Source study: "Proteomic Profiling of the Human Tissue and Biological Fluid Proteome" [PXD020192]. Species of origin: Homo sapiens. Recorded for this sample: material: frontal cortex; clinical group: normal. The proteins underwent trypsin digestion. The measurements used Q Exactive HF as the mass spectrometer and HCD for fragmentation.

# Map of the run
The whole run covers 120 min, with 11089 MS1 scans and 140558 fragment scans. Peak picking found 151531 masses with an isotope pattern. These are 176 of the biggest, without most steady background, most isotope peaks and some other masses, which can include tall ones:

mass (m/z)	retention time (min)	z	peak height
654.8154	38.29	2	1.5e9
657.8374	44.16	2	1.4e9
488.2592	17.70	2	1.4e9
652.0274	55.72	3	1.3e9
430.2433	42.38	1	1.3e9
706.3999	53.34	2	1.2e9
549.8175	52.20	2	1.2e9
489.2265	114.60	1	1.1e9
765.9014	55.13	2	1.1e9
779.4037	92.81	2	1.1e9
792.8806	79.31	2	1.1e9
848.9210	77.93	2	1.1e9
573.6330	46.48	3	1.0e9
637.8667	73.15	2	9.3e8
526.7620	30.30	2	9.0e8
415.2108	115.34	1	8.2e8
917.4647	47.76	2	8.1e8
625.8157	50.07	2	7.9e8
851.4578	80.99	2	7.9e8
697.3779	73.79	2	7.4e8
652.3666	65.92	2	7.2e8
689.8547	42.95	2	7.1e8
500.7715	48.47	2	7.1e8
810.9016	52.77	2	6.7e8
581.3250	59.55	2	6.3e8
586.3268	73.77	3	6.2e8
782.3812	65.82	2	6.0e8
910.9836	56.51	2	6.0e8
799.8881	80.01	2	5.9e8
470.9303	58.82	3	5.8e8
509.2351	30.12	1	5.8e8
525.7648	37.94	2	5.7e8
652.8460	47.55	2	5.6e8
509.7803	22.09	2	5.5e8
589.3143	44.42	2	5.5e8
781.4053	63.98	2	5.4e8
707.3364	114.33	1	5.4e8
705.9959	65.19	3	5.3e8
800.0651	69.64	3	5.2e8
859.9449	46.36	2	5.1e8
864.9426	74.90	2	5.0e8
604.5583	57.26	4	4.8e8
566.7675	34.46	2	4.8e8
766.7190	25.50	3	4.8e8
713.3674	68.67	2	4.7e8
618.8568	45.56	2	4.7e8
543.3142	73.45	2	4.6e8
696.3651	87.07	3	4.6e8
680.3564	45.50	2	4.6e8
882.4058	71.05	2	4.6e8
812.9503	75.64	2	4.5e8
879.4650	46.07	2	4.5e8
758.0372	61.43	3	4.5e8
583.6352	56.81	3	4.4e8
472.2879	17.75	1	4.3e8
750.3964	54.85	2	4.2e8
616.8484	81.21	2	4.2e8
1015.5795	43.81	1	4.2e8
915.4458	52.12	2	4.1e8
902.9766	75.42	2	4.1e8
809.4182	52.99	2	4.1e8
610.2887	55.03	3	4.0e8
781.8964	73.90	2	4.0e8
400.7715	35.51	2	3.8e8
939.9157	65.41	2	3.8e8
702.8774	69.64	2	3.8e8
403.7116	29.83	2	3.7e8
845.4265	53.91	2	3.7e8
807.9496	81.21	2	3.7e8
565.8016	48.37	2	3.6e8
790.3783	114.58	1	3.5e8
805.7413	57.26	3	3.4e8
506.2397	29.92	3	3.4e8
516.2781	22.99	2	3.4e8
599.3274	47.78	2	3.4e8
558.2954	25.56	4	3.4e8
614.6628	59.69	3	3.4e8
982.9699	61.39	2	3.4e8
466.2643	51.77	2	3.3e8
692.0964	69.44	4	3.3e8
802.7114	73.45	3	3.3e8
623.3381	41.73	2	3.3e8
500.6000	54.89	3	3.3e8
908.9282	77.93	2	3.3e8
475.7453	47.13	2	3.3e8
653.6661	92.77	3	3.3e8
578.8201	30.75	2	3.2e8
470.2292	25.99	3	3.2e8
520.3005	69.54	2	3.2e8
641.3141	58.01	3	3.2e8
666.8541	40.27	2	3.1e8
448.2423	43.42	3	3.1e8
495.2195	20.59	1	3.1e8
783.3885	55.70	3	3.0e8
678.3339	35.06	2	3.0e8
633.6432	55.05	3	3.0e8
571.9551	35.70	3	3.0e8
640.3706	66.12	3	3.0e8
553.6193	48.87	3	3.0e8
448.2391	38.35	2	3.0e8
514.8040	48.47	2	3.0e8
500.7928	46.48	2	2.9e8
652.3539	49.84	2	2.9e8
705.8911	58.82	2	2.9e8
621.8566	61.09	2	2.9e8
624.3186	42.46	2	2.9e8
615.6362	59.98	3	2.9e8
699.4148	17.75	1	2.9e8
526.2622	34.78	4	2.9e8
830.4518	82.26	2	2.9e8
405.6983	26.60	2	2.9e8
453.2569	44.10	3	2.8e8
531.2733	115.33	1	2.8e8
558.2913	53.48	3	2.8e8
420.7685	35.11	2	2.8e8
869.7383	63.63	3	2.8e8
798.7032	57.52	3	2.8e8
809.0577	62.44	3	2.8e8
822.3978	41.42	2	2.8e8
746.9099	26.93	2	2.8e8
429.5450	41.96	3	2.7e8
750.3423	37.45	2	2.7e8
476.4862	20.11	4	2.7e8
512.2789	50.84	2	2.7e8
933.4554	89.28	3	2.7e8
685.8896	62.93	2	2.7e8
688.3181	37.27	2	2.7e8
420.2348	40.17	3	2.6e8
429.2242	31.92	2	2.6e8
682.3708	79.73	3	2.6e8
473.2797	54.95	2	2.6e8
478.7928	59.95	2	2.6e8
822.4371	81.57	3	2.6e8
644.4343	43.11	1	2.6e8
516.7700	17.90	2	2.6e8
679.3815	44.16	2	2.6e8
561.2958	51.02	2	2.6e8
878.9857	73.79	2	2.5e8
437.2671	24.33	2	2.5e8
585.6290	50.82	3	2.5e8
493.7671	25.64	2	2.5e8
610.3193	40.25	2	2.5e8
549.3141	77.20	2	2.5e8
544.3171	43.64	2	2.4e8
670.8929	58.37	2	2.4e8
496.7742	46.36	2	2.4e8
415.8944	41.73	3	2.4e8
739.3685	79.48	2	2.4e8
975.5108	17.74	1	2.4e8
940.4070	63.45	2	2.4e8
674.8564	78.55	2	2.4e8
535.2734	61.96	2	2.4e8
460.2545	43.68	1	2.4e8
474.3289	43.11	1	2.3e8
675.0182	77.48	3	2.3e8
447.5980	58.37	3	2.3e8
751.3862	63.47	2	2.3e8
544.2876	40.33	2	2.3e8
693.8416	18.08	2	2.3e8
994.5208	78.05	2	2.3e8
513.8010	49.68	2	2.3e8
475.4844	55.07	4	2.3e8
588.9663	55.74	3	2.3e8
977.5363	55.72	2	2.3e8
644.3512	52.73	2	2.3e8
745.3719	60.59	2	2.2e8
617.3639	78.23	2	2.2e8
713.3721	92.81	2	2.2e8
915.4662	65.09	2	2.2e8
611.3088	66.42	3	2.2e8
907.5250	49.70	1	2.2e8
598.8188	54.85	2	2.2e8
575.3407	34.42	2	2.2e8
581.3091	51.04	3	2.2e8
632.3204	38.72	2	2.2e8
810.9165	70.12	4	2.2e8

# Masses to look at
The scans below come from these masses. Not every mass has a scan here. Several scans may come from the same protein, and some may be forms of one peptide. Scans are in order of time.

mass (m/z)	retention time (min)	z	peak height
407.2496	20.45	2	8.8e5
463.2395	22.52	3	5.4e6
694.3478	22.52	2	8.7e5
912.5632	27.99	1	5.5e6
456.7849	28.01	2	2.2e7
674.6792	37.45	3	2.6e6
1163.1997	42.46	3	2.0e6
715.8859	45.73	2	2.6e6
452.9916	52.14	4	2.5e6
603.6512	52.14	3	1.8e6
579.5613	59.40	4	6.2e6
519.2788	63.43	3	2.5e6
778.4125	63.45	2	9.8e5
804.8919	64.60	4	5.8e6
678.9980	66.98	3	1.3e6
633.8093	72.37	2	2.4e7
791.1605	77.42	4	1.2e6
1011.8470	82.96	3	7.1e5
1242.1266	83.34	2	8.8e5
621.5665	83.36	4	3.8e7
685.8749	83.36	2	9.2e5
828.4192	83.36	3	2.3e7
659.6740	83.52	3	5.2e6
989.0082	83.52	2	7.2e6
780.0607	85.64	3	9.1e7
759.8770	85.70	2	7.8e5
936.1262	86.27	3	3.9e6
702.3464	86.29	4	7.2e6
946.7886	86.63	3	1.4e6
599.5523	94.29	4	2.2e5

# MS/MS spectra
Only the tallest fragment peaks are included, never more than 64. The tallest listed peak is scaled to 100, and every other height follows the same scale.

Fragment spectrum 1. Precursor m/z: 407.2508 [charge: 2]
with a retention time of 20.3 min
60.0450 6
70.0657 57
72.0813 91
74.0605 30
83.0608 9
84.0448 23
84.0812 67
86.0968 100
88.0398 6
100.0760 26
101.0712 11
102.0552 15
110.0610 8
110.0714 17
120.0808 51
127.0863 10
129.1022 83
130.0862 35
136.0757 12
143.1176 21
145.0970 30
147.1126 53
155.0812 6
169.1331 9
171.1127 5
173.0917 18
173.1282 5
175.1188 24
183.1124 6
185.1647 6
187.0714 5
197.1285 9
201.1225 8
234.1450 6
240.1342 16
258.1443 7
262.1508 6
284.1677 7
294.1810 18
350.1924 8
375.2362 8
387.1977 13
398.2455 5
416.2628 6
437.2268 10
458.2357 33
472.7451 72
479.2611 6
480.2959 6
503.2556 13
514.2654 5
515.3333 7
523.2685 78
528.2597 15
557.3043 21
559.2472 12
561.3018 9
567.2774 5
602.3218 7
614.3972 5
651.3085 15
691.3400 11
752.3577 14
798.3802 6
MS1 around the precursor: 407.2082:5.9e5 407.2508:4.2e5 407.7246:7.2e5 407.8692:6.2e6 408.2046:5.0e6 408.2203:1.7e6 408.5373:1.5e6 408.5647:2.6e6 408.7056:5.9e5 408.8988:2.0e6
Matched peaks:
72.0813: imm(V)
84.0448: imm(Q-NH3)
101.0712: a1
175.1188: y1
398.2455: b4
416.2628: y4
515.3333: y5
614.3972: y6
Candidate: QAVVAVAR
Assignment confidence: weak, 40%
Not ruled out: AVVAPVEK with an M+1 precursor (very weak, 5%)
Another sequence also explains some of the peaks.

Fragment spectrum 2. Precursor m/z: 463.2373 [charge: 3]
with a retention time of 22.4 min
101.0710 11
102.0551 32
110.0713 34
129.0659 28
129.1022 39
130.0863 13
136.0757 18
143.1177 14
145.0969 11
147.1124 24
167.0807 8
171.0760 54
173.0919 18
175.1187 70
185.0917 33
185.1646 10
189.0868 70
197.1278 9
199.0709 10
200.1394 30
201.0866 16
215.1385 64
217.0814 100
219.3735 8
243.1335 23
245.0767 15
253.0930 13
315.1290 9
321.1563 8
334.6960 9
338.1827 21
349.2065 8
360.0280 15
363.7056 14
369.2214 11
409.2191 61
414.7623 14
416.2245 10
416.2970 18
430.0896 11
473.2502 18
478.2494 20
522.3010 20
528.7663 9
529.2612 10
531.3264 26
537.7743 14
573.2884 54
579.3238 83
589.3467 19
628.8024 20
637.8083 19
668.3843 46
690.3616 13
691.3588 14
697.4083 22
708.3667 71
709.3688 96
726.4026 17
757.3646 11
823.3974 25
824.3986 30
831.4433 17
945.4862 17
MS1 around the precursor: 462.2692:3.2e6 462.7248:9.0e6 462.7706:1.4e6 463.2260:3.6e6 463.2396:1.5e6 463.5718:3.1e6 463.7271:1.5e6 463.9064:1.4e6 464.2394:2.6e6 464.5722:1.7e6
Matched peaks:
102.0551: imm(E)
110.0713: imm(H)
136.0757: imm(Y)
175.1187: y1
200.1394: y3-NH3++
215.1385: a2
243.1335: b2
315.1290: AEN internal
334.6960: y5++
416.2245: y6++
416.2970: y3
473.2502: y7++
528.7663: y8-H2O++
529.2612: y8-NH3++
531.3264: y4
537.7743: y8++
573.2884: y9++
628.8024: y10-H2O++
637.8083: y10++
668.3843: y5
831.4433: y6
945.4862: y7
Candidate: LEAENYHDIKR
Assignment confidence: very strong, 99%

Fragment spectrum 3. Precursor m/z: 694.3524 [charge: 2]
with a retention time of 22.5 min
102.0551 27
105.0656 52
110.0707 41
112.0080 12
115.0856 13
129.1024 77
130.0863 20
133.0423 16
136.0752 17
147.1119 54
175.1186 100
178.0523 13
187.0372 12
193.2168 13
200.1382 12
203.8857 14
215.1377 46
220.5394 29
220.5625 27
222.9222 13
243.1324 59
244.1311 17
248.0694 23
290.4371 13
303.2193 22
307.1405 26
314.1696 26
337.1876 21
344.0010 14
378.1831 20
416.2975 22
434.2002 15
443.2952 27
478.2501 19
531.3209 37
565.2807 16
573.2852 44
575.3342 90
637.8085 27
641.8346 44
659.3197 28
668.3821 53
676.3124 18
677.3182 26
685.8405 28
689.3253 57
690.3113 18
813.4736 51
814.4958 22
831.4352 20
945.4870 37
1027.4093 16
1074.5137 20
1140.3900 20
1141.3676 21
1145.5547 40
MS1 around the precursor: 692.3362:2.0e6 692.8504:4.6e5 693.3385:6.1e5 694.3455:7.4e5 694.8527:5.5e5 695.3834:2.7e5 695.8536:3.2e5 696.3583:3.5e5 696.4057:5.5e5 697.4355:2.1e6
The same neutral mass as scan 2, at another charge and at about the same time. Recurring here: that scan's y1, y3, y4, y5, y6, y7, y9++ and y10++.
Matched peaks:
102.0551: imm(E)
110.0707: imm(H)
136.0752: imm(Y)
175.1186: y1
215.1377: a2
243.1324: b2
314.1696: b3
416.2975: y3
531.3209: y4
573.2852: y9++
637.8085: y10++
668.3821: y5
685.8405: parent-NH3++
831.4352: y6
945.4870: y7
1074.5137: y8
1145.5547: y9
Candidate: LEAENYHDIKR
Assignment confidence: very strong, 99%

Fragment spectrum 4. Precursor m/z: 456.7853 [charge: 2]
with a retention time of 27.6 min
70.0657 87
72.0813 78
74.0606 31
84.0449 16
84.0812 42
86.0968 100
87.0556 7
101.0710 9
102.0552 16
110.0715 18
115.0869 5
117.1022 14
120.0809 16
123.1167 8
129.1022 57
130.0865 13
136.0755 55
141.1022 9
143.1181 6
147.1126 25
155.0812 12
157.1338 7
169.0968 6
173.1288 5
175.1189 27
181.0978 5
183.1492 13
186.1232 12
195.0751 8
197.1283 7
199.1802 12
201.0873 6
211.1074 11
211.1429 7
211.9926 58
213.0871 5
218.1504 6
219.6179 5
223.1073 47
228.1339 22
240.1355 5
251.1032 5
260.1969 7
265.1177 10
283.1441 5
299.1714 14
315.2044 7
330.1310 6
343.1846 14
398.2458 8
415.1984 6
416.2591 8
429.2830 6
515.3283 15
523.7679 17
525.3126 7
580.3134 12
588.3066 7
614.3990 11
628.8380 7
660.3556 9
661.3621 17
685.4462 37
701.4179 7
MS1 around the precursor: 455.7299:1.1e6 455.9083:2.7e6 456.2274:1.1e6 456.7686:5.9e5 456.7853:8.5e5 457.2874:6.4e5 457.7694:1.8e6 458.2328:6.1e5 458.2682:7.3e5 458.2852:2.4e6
Matched peaks:
72.0813: imm(V)
84.0449: imm(Q-NH3)
101.0710: imm(Q)
175.1189: y1
211.1074: b2-NH3
228.1339: b2
299.1714: b3
398.2458: b4
416.2591: y4
515.3283: y5
614.3990: y6
685.4462: y7
Candidate: VQAVVAVAR
Assignment confidence: very strong, 98%

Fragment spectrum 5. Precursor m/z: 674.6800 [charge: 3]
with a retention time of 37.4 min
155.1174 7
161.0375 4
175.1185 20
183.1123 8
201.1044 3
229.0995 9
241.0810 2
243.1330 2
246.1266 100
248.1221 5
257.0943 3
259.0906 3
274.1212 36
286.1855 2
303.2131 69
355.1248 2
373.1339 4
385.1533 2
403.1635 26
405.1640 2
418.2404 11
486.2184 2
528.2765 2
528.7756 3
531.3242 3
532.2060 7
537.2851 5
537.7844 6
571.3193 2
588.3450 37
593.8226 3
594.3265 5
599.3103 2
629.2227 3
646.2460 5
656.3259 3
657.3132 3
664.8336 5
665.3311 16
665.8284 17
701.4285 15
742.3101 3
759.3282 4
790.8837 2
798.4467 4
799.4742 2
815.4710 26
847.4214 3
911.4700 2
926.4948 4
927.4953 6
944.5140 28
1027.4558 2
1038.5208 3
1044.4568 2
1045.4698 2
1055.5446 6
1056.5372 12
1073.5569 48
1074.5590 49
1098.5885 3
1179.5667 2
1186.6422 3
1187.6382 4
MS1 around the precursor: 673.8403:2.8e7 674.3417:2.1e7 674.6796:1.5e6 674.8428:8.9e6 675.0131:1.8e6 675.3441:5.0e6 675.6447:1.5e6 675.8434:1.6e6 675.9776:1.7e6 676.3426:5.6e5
Matched peaks:
175.1185: y1
790.8837: y14++
847.4214: y15++
911.4700: y16++
1098.5885: y10
Candidate: AEKLESEHPDQAQAILSR
Assignment confidence: weak, 60%

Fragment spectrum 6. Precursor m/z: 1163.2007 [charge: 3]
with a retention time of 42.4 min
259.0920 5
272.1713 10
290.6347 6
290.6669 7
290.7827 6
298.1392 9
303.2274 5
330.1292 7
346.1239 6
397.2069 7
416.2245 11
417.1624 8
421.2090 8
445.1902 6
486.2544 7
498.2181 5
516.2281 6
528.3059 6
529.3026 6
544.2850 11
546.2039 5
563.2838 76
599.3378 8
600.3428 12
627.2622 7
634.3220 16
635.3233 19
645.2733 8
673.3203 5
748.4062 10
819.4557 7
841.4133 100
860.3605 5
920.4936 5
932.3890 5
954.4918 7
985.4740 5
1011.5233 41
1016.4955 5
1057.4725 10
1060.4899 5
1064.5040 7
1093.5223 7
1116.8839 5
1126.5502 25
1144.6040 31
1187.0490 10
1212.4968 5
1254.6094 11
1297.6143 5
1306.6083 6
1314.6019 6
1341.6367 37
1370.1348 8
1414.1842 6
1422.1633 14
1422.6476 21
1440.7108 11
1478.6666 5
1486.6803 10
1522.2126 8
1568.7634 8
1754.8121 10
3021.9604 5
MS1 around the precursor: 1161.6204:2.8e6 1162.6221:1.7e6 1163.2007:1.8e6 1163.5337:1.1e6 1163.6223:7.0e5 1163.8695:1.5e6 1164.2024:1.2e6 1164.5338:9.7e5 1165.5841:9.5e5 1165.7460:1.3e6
Matched peaks:
259.0920: EE internal
272.1713: y2
298.1392: b3-H2O
330.1292: EEA internal
346.1239: SEE internal
416.2245: y4
417.1624: SEEA internal
421.2090: y8++
445.1902: b4
498.2181: b5-H2O
516.2281: b5
544.2850: y5
627.2622: b6-H2O
645.2733: b6
673.3203: y6
841.4133: y8
860.3605: b8
954.4918: y9
985.4740: y19++
1011.5233: y10
1093.5223: y21++
1126.5502: y11
1254.6094: y12
1314.6019: y24++
1341.6367: y13
1370.1348: y25-NH3++
1422.1633: y26++
1440.7108: y14
1486.6803: y27++
1522.2126: y28++
1568.7634: y15
1754.8121: y17
Candidate: VSEEAESQQQWDTSKGEQVSQN(+0.98)GLPAEQGSPR
Assignment confidence: very strong, 99%

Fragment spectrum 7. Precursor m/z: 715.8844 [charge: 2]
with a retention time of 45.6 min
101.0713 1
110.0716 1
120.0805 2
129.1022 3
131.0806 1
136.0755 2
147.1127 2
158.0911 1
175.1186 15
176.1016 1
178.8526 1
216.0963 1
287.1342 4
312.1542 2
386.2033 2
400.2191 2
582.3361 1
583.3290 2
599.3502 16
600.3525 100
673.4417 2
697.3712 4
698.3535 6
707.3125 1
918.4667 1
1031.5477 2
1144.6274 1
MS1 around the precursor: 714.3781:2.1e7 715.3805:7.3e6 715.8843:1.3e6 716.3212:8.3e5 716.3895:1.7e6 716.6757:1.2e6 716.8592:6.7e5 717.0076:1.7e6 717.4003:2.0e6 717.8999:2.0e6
Matched peaks:
101.0713: imm(Q)
110.0716: imm(H)
129.1022: y1-H2O
131.0806: a1
136.0755: imm(Y)
147.1127: y1
287.1342: b2
400.2191: b3
918.4667: y8
1031.5477: y9
1144.6274: y10
Candidate: (+57.02)-TQILAASYELHK
Assignment confidence: weak, 40%

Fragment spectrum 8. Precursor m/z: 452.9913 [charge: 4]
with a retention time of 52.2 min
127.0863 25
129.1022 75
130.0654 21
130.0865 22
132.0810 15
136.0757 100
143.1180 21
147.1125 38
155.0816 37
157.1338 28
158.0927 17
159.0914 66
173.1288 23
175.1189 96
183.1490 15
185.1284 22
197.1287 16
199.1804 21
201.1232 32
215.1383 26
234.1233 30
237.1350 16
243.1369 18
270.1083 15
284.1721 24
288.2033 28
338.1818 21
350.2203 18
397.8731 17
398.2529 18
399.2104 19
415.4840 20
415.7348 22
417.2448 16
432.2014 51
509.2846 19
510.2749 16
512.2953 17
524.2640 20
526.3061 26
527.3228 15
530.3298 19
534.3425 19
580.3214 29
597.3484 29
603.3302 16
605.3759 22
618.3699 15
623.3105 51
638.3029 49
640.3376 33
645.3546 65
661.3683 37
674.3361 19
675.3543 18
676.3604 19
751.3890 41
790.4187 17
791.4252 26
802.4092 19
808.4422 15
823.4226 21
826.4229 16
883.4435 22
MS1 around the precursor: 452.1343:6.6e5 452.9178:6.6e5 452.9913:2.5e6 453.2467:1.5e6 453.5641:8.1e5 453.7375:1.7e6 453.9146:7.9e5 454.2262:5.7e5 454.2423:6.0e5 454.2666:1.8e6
Matched peaks:
129.1022: y1-H2O
130.0865: y1-NH3
147.1125: y1
159.0914: imm(W)
284.1721: y2
398.2529: b3
509.2846: b4-NH3
526.3061: b4
580.3214: b5-NH3
597.3484: b5
623.3105: y5-NH3
640.3376: y5
808.4422: b7-NH3
826.4229: y6
883.4435: y7
Candidate: QRLQALDTGWNELHK
Assignment confidence: very strong, 99%

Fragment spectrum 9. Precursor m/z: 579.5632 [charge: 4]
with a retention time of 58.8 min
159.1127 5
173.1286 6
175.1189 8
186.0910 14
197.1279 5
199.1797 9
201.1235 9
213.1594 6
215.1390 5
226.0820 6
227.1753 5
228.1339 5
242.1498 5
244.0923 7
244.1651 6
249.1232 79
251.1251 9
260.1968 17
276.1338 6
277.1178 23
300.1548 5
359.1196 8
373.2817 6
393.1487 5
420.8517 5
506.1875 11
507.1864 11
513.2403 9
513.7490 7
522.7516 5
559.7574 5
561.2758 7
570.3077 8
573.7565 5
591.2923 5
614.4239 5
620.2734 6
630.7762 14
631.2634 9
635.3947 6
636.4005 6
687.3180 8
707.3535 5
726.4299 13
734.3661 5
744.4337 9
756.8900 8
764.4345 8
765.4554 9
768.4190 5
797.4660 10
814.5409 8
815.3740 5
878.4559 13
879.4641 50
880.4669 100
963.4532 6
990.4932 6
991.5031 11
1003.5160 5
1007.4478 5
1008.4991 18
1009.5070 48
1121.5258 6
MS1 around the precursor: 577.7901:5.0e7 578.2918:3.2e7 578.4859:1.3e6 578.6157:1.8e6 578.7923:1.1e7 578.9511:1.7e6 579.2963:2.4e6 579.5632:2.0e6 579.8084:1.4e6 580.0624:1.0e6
Matched peaks:
260.1968: y2
373.2817: y3
420.8517: b12+++
573.7565: b11++
614.4239: y5
630.7762: b12++
687.3180: b13++
814.5409: y7
Candidate: M(+15.99)PLATS(-18.01)TDHGHNLQTVQLLIK
Assignment confidence: very weak, 15%
Not ruled out: M(+15.99)PLATST(-18.01)DHGHNLQTVQLLIK (very weak, 10%); M(+15.99)PLATSTD(-18.01)HGHNLQTVQLLIK (very weak, 10%); M(+15.99)PLAT(-18.01)STDHGHNLQTVQLLIK (very weak, 5%)
These differ only in where the modification sits.

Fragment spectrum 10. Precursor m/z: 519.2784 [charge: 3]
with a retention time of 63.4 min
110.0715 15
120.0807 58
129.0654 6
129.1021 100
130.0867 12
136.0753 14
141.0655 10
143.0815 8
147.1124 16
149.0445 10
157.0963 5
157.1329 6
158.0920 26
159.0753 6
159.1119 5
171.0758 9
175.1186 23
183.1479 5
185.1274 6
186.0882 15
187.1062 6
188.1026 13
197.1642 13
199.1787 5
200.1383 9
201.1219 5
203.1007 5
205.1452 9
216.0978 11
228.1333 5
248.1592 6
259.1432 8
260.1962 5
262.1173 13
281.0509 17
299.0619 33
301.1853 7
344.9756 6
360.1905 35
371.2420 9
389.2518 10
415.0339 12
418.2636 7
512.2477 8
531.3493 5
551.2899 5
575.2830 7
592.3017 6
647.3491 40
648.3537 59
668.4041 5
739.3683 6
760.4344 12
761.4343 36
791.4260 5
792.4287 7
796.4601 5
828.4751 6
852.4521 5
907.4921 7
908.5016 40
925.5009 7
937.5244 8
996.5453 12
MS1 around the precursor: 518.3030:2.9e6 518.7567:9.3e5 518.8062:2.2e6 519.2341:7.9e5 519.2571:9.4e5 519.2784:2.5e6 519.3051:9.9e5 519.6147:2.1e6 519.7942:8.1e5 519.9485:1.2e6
Matched peaks:
110.0715: imm(H)
120.0807: imm(F)
129.1021: y1-H2O
130.0867: y1-NH3
147.1124: y1
158.0920: a2
186.0882: b2
201.1219: y4-NH3++
248.1592: y2
418.2636: y4
531.3493: y5
668.4041: y6
796.4601: y7
907.4921: y8-H2O
925.5009: y8
996.5453: y9
Candidate: NAFNLAEQHLGLTK
Assignment confidence: very strong, 99%

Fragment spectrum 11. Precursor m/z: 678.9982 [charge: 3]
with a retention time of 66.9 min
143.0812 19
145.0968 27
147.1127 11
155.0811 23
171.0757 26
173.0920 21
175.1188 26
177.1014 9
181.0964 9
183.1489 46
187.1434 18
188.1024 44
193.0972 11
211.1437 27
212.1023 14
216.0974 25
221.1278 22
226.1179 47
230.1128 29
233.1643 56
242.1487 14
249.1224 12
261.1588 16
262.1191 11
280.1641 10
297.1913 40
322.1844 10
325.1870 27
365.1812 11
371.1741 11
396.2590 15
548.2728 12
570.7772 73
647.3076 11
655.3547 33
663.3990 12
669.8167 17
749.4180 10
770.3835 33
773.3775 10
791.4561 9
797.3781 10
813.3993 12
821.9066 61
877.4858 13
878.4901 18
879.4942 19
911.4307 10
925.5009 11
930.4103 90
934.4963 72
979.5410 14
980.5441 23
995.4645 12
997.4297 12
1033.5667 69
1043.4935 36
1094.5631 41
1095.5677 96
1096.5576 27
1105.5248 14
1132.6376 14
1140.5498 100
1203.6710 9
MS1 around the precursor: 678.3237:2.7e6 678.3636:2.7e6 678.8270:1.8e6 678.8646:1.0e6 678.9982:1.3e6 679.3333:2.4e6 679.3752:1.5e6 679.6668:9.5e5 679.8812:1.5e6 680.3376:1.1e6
Matched peaks:
145.0968: a2
155.0811: b2-H2O
173.0920: b2
175.1188: y1
212.1023: b3-H2O
230.1128: b3
773.3775: y12++
813.3993: y13-NH3++
821.9066: y13++
911.4307: y7
1105.5248: y8
Candidate: TAGYPNVNIH(+57.02)NFTTSWR
Assignment confidence: weak, 40%

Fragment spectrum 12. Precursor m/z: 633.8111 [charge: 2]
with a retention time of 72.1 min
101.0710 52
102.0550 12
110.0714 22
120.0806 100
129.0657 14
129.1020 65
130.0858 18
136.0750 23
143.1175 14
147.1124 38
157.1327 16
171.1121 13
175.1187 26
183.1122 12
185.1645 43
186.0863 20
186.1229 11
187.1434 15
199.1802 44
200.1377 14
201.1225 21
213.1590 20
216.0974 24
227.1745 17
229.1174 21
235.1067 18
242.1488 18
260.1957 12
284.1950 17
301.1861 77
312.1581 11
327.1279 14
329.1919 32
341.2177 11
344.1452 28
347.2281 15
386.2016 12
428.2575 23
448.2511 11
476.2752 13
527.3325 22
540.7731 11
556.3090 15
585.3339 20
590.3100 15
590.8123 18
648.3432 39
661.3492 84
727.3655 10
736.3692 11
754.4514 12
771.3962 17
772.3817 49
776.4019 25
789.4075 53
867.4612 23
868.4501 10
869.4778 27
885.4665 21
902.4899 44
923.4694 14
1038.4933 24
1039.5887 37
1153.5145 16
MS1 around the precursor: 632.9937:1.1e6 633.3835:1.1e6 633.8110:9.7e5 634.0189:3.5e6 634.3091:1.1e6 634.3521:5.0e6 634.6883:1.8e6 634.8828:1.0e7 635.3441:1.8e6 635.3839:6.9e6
Matched peaks:
101.0710: imm(Q)
120.0806: imm(F)
175.1187: y1
201.1225: a2
229.1174: b2
344.1452: b3
648.3432: y5
776.4019: y6
923.4694: y7
1038.4933: y8
1153.5145: y9
Candidate: LDDFQSWLSR
Assignment confidence: very strong, 99%

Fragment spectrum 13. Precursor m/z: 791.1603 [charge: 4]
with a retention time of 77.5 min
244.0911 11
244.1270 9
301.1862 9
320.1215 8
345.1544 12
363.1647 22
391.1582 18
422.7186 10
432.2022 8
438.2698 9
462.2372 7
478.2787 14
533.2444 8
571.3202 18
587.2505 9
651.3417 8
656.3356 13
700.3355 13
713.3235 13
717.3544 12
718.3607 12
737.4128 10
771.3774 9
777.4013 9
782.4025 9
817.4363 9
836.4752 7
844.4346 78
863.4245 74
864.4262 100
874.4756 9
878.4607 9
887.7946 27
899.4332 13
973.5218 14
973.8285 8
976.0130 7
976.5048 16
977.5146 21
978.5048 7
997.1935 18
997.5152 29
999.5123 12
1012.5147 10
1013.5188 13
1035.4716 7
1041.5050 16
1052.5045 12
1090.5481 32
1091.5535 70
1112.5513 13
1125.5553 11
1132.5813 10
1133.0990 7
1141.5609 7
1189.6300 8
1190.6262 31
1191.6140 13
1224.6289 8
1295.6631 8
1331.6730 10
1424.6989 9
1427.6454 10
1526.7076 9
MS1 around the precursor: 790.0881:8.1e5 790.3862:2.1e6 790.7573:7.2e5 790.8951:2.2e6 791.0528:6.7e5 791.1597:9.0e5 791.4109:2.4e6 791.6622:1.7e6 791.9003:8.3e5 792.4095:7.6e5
Matched peaks:
244.1270: b3
438.2698: y3
737.4128: y6
836.4752: y7
887.7946: y23+++
973.5218: y26+++
997.1935: y27+++
1090.5481: b21-NH3++
1125.5553: y9
1132.5813: y20++
1224.6289: y10
1295.6631: y11
1424.6989: y12
Candidate: TAASGIPYHSEVPVSLKEAVC(+57.02)EVALDYKK
Assignment confidence: strong, 90%

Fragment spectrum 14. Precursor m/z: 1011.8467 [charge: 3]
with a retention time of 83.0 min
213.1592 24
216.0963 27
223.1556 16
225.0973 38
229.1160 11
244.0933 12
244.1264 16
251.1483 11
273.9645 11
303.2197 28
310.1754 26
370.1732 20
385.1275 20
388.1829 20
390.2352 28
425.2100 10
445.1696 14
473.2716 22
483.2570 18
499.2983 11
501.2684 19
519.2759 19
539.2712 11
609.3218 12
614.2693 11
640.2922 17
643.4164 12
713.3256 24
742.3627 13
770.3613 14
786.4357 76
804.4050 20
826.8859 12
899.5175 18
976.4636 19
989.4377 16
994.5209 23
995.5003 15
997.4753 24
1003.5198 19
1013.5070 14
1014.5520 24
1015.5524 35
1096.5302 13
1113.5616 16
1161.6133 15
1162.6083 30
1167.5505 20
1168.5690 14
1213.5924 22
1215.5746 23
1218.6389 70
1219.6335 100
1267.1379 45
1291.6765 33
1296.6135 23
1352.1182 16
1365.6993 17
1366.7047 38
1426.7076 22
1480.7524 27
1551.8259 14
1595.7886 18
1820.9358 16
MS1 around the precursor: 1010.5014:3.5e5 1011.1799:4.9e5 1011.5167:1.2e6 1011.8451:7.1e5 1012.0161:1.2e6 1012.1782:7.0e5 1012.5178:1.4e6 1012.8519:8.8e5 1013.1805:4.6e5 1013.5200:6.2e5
Compared with scan 13, the neutral mass is about 128.09 Da lighter. Recurring here: scan 13's b3. Shifted by that mass: scan 13's y3 to 310.1754 (y2 here), y6 to 609.3218 (y5 here), y9 to 997.4753 (y8 here), y10 to 1096.5302 (y9 here), y11 to 1167.5505 (y10 here).
Matched peaks:
216.0963: ASG internal
244.1264: b3
310.1754: y2
370.1732: b5-H2O
388.1829: b5
425.2100: y3
473.2716: a6
483.2570: b6-H2O
501.2684: b6
609.3218: y5
640.2922: y11-NH3++
713.3256: PYHSEV internal
804.4050: y14-NH3++
997.4753: y8
1096.5302: y9
1167.5505: y10
1213.5924: b12
1267.1379: y22++
1296.6135: y11
1820.9358: y16
Candidate: TAASGIPYHSEVPVSLKEAVC(+57.02)EVALDYK
Assignment confidence: strong, 90%
Further peaks fit a co-eluting peptide: LVSQDNFGFDLPAVEAATK/2 at m/z 1011.51, with b2 213.1592, y4 390.2352, y5 519.2759, y8 786.4357, y9 899.5175, y10 1014.5520, y11 1161.6133, y12 1218.6389, y13 1365.6993

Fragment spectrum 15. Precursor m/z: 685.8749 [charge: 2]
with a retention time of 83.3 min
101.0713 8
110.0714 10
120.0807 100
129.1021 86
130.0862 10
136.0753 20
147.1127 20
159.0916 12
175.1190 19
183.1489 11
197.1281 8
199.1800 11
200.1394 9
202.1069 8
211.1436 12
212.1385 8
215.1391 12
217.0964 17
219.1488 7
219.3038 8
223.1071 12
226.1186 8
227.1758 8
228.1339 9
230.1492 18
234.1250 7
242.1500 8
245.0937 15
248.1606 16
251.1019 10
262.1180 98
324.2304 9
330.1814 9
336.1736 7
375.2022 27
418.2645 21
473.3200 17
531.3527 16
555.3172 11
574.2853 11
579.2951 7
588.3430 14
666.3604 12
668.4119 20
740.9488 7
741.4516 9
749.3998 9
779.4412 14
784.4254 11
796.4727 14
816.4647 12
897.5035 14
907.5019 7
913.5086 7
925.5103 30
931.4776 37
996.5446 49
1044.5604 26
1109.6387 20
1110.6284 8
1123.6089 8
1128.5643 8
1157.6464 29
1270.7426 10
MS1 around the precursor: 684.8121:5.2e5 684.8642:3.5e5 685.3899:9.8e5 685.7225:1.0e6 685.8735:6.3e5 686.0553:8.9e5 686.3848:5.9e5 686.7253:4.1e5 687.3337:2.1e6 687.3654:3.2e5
Compared with scan 10, this peptide measures about 185.08 Da lighter. The peaks in common include scan 10's y1, y2, y4, y5, y6, y7, y8 and y9.
Matched peaks:
101.0713: imm(Q)
110.0714: imm(H)
120.0807: imm(F)
129.1021: y1-H2O
130.0862: y1-NH3
147.1127: y1
197.1281: LT-H2O internal
200.1394: NL-CO internal
215.1391: LT internal
228.1339: NL internal
230.1492: y2-H2O
234.1250: a2
245.0937: b2-NH3
248.1606: y2
262.1180: b2
375.2022: b3
418.2645: y4
531.3527: y5
555.3172: y10++
668.4119: y6
779.4412: y7-NH3
796.4727: y7
907.5019: y8-H2O
925.5103: y8
996.5446: y9
1109.6387: y10
1123.6089: b10
Candidate: FNLAEQHLGLTK
Assignment confidence: very strong, 99%

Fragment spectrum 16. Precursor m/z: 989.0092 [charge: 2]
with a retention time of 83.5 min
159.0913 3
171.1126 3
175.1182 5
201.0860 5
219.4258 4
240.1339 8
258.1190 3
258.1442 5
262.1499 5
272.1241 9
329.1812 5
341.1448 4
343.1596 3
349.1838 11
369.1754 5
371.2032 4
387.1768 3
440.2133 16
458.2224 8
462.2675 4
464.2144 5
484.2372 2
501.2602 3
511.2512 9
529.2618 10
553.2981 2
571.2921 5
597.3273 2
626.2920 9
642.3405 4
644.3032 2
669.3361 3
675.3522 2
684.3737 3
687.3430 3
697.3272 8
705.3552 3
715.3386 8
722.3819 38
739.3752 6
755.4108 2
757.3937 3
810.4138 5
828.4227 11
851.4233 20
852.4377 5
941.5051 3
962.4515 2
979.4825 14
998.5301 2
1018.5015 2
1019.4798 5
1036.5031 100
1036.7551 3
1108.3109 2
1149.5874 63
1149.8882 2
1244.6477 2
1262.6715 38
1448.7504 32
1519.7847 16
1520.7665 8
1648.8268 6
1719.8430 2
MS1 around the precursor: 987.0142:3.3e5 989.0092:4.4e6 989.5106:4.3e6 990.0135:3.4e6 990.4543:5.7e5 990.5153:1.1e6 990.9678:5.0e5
Matched peaks:
159.0913: imm(W)
171.1126: VA internal
175.1182: y1
201.0860: AE internal
240.1339: b3-H2O
258.1442: b3
262.1499: y2
272.1241: AEA internal
329.1812: b4
349.1838: y3
440.2133: b5-H2O
458.2224: b5
462.2675: y4
511.2512: b6-H2O
529.2618: b6
687.3430: a7
697.3272: b7-H2O
705.3552: y6-NH3
715.3386: b7
722.3819: y6
810.4138: b8-H2O
828.4227: b8
851.4233: y7
941.5051: b9
962.4515: y8-NH3
979.4825: y8
998.5301: b10
1018.5015: y9-H2O
1019.4798: y9-NH3
1036.5031: y9
1149.5874: y10
1262.6715: y11
1448.7504: y12
1519.7847: y13
1648.8268: y14
Candidate: ASVAEAWLLGQEPYLSSR
Assignment confidence: very strong, 99%

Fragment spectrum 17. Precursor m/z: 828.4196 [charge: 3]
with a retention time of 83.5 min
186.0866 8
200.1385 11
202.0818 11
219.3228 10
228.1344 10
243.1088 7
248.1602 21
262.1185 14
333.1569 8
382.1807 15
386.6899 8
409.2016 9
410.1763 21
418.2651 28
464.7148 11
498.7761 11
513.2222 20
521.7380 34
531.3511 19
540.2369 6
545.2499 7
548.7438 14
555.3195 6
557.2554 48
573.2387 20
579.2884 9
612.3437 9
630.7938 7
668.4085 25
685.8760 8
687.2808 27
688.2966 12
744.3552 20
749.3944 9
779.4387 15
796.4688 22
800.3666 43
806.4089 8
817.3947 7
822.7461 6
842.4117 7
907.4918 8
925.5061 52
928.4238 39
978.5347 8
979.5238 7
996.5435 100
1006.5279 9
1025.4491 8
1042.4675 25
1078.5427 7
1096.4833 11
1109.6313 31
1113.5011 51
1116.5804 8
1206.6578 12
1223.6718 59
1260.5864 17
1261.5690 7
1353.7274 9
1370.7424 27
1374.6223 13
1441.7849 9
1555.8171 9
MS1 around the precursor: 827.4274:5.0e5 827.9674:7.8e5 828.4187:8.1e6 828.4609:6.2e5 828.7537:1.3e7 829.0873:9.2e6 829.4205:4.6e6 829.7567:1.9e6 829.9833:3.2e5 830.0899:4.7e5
Against scan 10, this peptide measures about 927.42 Da heavier. Recurring here: scan 10's y2, y4, y5, y6, y7, y8 and y9. Shifted by that mass: scan 10's b2 to 1113.5011 (b10 here).
Matched peaks:
186.0866: NA internal
200.1385: NL-CO internal
202.0818: b2
228.1344: NL internal
243.1088: QN internal
248.1602: y2
262.1185: FN internal
333.1569: NAF internal
382.1807: a4
410.1763: b4
418.2651: y4
464.7148: b8++
498.7761: y9++
513.2222: b9-NH3++
521.7380: b9++
531.3511: y5
548.7438: b10-NH3++
555.3195: y10++
557.2554: b10++
573.2387: b5
612.3437: y11++
630.7938: b11++
668.4085: y6
685.8760: y12++
687.2808: b6
744.3552: b13++
779.4387: y7-NH3
796.4688: y7
800.3666: b7
822.7461: parent-NH3+++
907.4918: y8-H2O
925.5061: y8
928.4238: b8
978.5347: y9-H2O
979.5238: y9-NH3
996.5435: y9
1025.4491: b9-NH3
1042.4675: b9
1096.4833: b10-NH3
1109.6313: y10
1113.5011: b10
1206.6578: y11-NH3
1223.6718: y11
1260.5864: b11
1353.7274: y12-NH3
1370.7424: y12
1374.6223: b12
1441.7849: y13
1555.8171: y14
Candidate: SNAHYNLQNAFNLAEQHLGLTK
Assignment confidence: very strong, 99%

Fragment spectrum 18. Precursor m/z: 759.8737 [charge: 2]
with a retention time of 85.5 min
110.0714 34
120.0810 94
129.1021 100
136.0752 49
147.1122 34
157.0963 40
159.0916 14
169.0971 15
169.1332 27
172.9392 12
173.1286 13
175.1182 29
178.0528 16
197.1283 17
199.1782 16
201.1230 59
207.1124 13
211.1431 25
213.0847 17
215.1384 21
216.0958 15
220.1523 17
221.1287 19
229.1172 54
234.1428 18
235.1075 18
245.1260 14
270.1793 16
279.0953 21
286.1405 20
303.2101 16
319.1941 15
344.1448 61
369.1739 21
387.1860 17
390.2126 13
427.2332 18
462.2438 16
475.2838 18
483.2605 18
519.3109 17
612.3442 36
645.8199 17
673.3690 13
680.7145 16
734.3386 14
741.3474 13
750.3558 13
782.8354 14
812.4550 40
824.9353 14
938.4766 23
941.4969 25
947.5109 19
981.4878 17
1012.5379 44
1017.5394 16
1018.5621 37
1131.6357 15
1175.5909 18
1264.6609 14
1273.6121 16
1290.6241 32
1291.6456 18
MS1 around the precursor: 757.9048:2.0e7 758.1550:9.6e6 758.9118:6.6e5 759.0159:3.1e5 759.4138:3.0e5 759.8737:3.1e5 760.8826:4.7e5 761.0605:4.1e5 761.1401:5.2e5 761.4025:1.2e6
Matched peaks:
110.0714: imm(H)
129.1021: y1-H2O
136.0752: imm(Y)
147.1122: y1
201.1230: a2
229.1172: b2
234.1428: y2
344.1448: b3
462.2438: y8-H2O++
475.2838: y4
612.3442: y5
645.8199: y11++
812.4550: y7
941.4969: y8
1012.5379: y9
1175.5909: y10
1273.6121: y11-NH3
1290.6241: y11
Candidate: VEDYAETVHQLSK
Assignment confidence: very strong, 99%

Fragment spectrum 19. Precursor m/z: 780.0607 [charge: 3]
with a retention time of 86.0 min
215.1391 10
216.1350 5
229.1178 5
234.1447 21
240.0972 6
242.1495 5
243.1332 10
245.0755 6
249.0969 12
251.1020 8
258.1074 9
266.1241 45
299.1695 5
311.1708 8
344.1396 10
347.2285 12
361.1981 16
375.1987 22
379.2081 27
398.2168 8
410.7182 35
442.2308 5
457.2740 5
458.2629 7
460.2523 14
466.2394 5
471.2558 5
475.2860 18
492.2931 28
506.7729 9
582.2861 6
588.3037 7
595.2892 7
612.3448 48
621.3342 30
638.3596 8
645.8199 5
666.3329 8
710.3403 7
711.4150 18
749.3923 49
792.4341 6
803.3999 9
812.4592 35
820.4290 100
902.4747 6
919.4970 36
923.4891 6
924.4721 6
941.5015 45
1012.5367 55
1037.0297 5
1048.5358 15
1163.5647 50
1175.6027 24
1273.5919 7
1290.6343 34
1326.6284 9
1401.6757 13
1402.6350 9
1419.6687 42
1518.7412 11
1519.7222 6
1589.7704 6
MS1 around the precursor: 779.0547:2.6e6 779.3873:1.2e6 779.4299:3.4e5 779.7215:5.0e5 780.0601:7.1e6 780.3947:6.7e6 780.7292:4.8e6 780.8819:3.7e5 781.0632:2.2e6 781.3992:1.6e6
Compared with scan 18, the neutral mass is about 819.43 Da heavier. The peaks in common include that scan's y4, y5, y7, y8, y9, y10, y11 and y11++. Moved by the same mass: that scan's b2 to 1048.5358 (b9 here), b3 to 1163.5647 (b10 here).
Matched peaks:
215.1391: LE-CO internal
216.1350: y2-H2O
229.1178: VE internal
234.1447: y2
240.0972: EQ-H2O internal
242.1495: QI internal
243.1332: LE internal
245.0755: ED internal
249.0969: b2-NH3
258.1074: EQ internal
266.1241: b2
299.1695: QAV internal
311.1708: b5++
347.2285: y3
361.1981: b3-H2O
375.1987: b6++
379.2081: b3
398.2168: y7-NH3++
410.7182: b7++
442.2308: LEQA internal
457.2740: y4-H2O
458.2629: y4-NH3
460.2523: b8++
466.2394: TVHQ internal
471.2558: y8++
475.2860: y4
492.2931: b4
506.7729: y9++
582.2861: b10++
588.3037: y10++
612.3448: y5
621.3342: b5
645.8199: y11++
710.3403: y12++
711.4150: y6
749.3923: b6
792.4341: a7
803.3999: b7-NH3
812.4592: y7
820.4290: b7
902.4747: b8-NH3
919.4970: b8
923.4891: y8-H2O
924.4721: y8-NH3
941.5015: y8
1012.5367: y9
1037.0297: y18++
1048.5358: b9
1163.5647: b10
1175.6027: y10
1273.5919: y11-NH3
1290.6343: y11
1326.6284: b11
1402.6350: y12-NH3
1419.6687: y12
1518.7412: y13
1589.7704: y14
Candidate: HQILEQAVEDYAETVHQLSK
Assignment confidence: very strong, 99%

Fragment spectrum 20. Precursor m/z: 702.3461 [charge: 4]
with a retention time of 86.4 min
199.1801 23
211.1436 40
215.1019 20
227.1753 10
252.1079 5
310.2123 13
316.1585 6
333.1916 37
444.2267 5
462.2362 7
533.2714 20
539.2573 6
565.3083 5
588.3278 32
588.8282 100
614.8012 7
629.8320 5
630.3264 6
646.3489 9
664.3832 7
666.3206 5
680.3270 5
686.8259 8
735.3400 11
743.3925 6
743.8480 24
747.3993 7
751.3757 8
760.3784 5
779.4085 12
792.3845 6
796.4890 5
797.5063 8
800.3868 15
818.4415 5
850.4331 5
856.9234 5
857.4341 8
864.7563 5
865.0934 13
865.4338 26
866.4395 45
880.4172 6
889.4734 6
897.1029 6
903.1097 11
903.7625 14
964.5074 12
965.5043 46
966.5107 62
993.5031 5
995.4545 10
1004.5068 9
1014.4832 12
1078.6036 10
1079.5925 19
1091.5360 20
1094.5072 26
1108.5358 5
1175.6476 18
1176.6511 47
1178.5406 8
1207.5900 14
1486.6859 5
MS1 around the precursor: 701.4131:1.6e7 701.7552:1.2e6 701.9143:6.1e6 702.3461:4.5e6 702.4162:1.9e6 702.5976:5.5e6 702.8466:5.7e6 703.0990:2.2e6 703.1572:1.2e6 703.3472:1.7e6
Matched peaks:
215.1019: b2
333.1916: y2
444.2267: y3-H2O
462.2362: y3
533.2714: y4
614.8012: y11++
646.3489: y5
666.3206: b6
686.8259: y13++
735.3400: y14-NH3++
743.8480: y14++
747.3993: y6
779.4085: b7
800.3868: y15++
818.4415: y7
850.4331: b8
856.9234: y16++
864.7563: y24+++
865.0934: y24+++ isotope
865.4338: y24+++ 2nd isotope
889.4734: y8
903.1097: y25+++
1004.5068: y9
1014.4832: y19++
1091.5360: y10
1094.5072: b10
1207.5900: b11
1486.6859: y14
Candidate: VDTVNHLADELINSGHSDAATIAEWK
Assignment confidence: very strong, 99%

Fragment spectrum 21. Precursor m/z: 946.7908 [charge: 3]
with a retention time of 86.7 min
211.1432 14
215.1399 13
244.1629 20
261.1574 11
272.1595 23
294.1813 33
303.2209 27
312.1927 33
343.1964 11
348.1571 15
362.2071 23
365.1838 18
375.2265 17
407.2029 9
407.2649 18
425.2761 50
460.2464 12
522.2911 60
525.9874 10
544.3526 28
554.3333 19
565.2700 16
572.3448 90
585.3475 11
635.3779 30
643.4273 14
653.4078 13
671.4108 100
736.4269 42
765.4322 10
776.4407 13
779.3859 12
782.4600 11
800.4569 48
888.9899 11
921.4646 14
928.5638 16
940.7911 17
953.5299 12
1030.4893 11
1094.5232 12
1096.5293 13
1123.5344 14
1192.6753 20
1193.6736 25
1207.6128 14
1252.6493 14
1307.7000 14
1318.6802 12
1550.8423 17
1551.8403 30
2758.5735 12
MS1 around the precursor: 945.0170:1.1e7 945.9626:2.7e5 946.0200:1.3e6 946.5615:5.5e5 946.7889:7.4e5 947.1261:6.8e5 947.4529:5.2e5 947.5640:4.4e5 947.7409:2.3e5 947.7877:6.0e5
Matched peaks:
348.1571: y2-NH3
365.1838: y2
565.2700: y4
779.3859: y6
921.4646: y8
940.7911: parent-H2O+++
1030.4893: b20++
1094.5232: b10
1123.5344: y10
1207.6128: b11
Candidate: VDTVNHLADELINSGHSDAATIAEW(+31.99)K
Assignment confidence: weak, 40%

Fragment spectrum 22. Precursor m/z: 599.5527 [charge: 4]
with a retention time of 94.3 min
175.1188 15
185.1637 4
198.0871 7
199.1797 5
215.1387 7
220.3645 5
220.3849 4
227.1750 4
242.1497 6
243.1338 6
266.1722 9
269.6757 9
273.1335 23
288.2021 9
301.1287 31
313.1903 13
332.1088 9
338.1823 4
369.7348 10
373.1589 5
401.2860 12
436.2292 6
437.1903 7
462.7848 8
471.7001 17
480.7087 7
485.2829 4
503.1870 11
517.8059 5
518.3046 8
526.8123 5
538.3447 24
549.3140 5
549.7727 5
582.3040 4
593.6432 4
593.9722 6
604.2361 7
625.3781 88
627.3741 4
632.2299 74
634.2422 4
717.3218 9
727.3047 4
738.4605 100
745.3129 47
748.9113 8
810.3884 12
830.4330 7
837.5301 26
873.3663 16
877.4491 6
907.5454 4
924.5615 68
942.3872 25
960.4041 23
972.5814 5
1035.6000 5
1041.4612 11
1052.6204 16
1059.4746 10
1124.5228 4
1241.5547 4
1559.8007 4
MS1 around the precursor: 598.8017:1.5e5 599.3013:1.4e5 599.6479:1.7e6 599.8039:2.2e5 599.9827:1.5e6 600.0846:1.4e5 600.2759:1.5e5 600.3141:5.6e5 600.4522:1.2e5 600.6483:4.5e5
Matched peaks: no assignments
Candidate: unidentified

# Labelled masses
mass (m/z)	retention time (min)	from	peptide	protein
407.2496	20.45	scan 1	QAVVAVAR (only a guess)	SPTBN1, if the peptide is right
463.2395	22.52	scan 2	LEAENYHDIKR	SPTBN1
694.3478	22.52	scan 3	LEAENYHDIKR	SPTBN1
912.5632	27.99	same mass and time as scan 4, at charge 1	VQAVVAVAR	SPTBN1
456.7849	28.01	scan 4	VQAVVAVAR	SPTBN1
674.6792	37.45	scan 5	AEKLESEHPDQAQAILSR (uncertain)	SPTBN1, if the peptide is right
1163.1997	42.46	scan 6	VSEEAESQQQWDTSKGEQVSQN(+0.98)GLPAEQGSPR	SPTBN1
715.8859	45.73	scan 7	(+57.02)-TQILAASYELHK (only a guess)	SPTBN1, if the peptide is right
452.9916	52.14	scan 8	QRLQALDTGWNELHK	SPTBN1
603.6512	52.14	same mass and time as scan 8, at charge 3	QRLQALDTGWNELHK	SPTBN1
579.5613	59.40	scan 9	M(+15.99)PLATS(-18.01)TDHGHNLQTVQLLIK (only a guess)	SPTBN1, if the peptide is right
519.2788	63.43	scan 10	NAFNLAEQHLGLTK	SPTBN1
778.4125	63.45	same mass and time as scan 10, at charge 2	NAFNLAEQHLGLTK	SPTBN1
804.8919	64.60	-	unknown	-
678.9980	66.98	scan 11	TAGYPNVNIH(+57.02)NFTTSWR (only a guess)	SPTBN1, if the peptide is right
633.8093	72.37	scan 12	LDDFQSWLSR	SPTBN1
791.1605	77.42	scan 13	TAASGIPYHSEVPVSLKEAVC(+57.02)EVALDYKK	SPTBN1
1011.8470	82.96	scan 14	TAASGIPYHSEVPVSLKEAVC(+57.02)EVALDYK	SPTBN1
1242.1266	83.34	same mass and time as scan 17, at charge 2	SNAHYNLQNAFNLAEQHLGLTK	SPTBN1
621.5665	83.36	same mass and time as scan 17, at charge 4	SNAHYNLQNAFNLAEQHLGLTK	SPTBN1
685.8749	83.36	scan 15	FNLAEQHLGLTK	SPTBN1
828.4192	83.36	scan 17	SNAHYNLQNAFNLAEQHLGLTK	SPTBN1
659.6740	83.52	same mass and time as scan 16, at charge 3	ASVAEAWLLGQEPYLSSR	SPTBN1
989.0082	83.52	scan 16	ASVAEAWLLGQEPYLSSR	SPTBN1
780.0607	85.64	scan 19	HQILEQAVEDYAETVHQLSK	SPTBN1
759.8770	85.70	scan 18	VEDYAETVHQLSK	SPTBN1
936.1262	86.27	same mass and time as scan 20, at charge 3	VDTVNHLADELINSGHSDAATIAEWK	SPTBN1
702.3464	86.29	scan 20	VDTVNHLADELINSGHSDAATIAEWK	SPTBN1
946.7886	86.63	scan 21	VDTVNHLADELINSGHSDAATIAEW(+31.99)K (only a guess)	SPTBN1, if the peptide is right
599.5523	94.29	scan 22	unknown	-

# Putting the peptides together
- Scans 2, 3, 4, 6, 8, 10, 12, 13, 14, 15, 16, 17, 18, 19 and 20: 14 peptides of Spectrin beta chain, non-erythrocytic 1 (SPTBN1, Q01082). These scans cover residues 228-249, 478-486, 488-498, 1071-1080, 1142-1156, 1634-1653, 1755-1780, 2026-2043, 2109-2140 and 2242-2270 of its 2364 residues. Scans 1, 5, 7, 9, 11 and 21 may belong here too.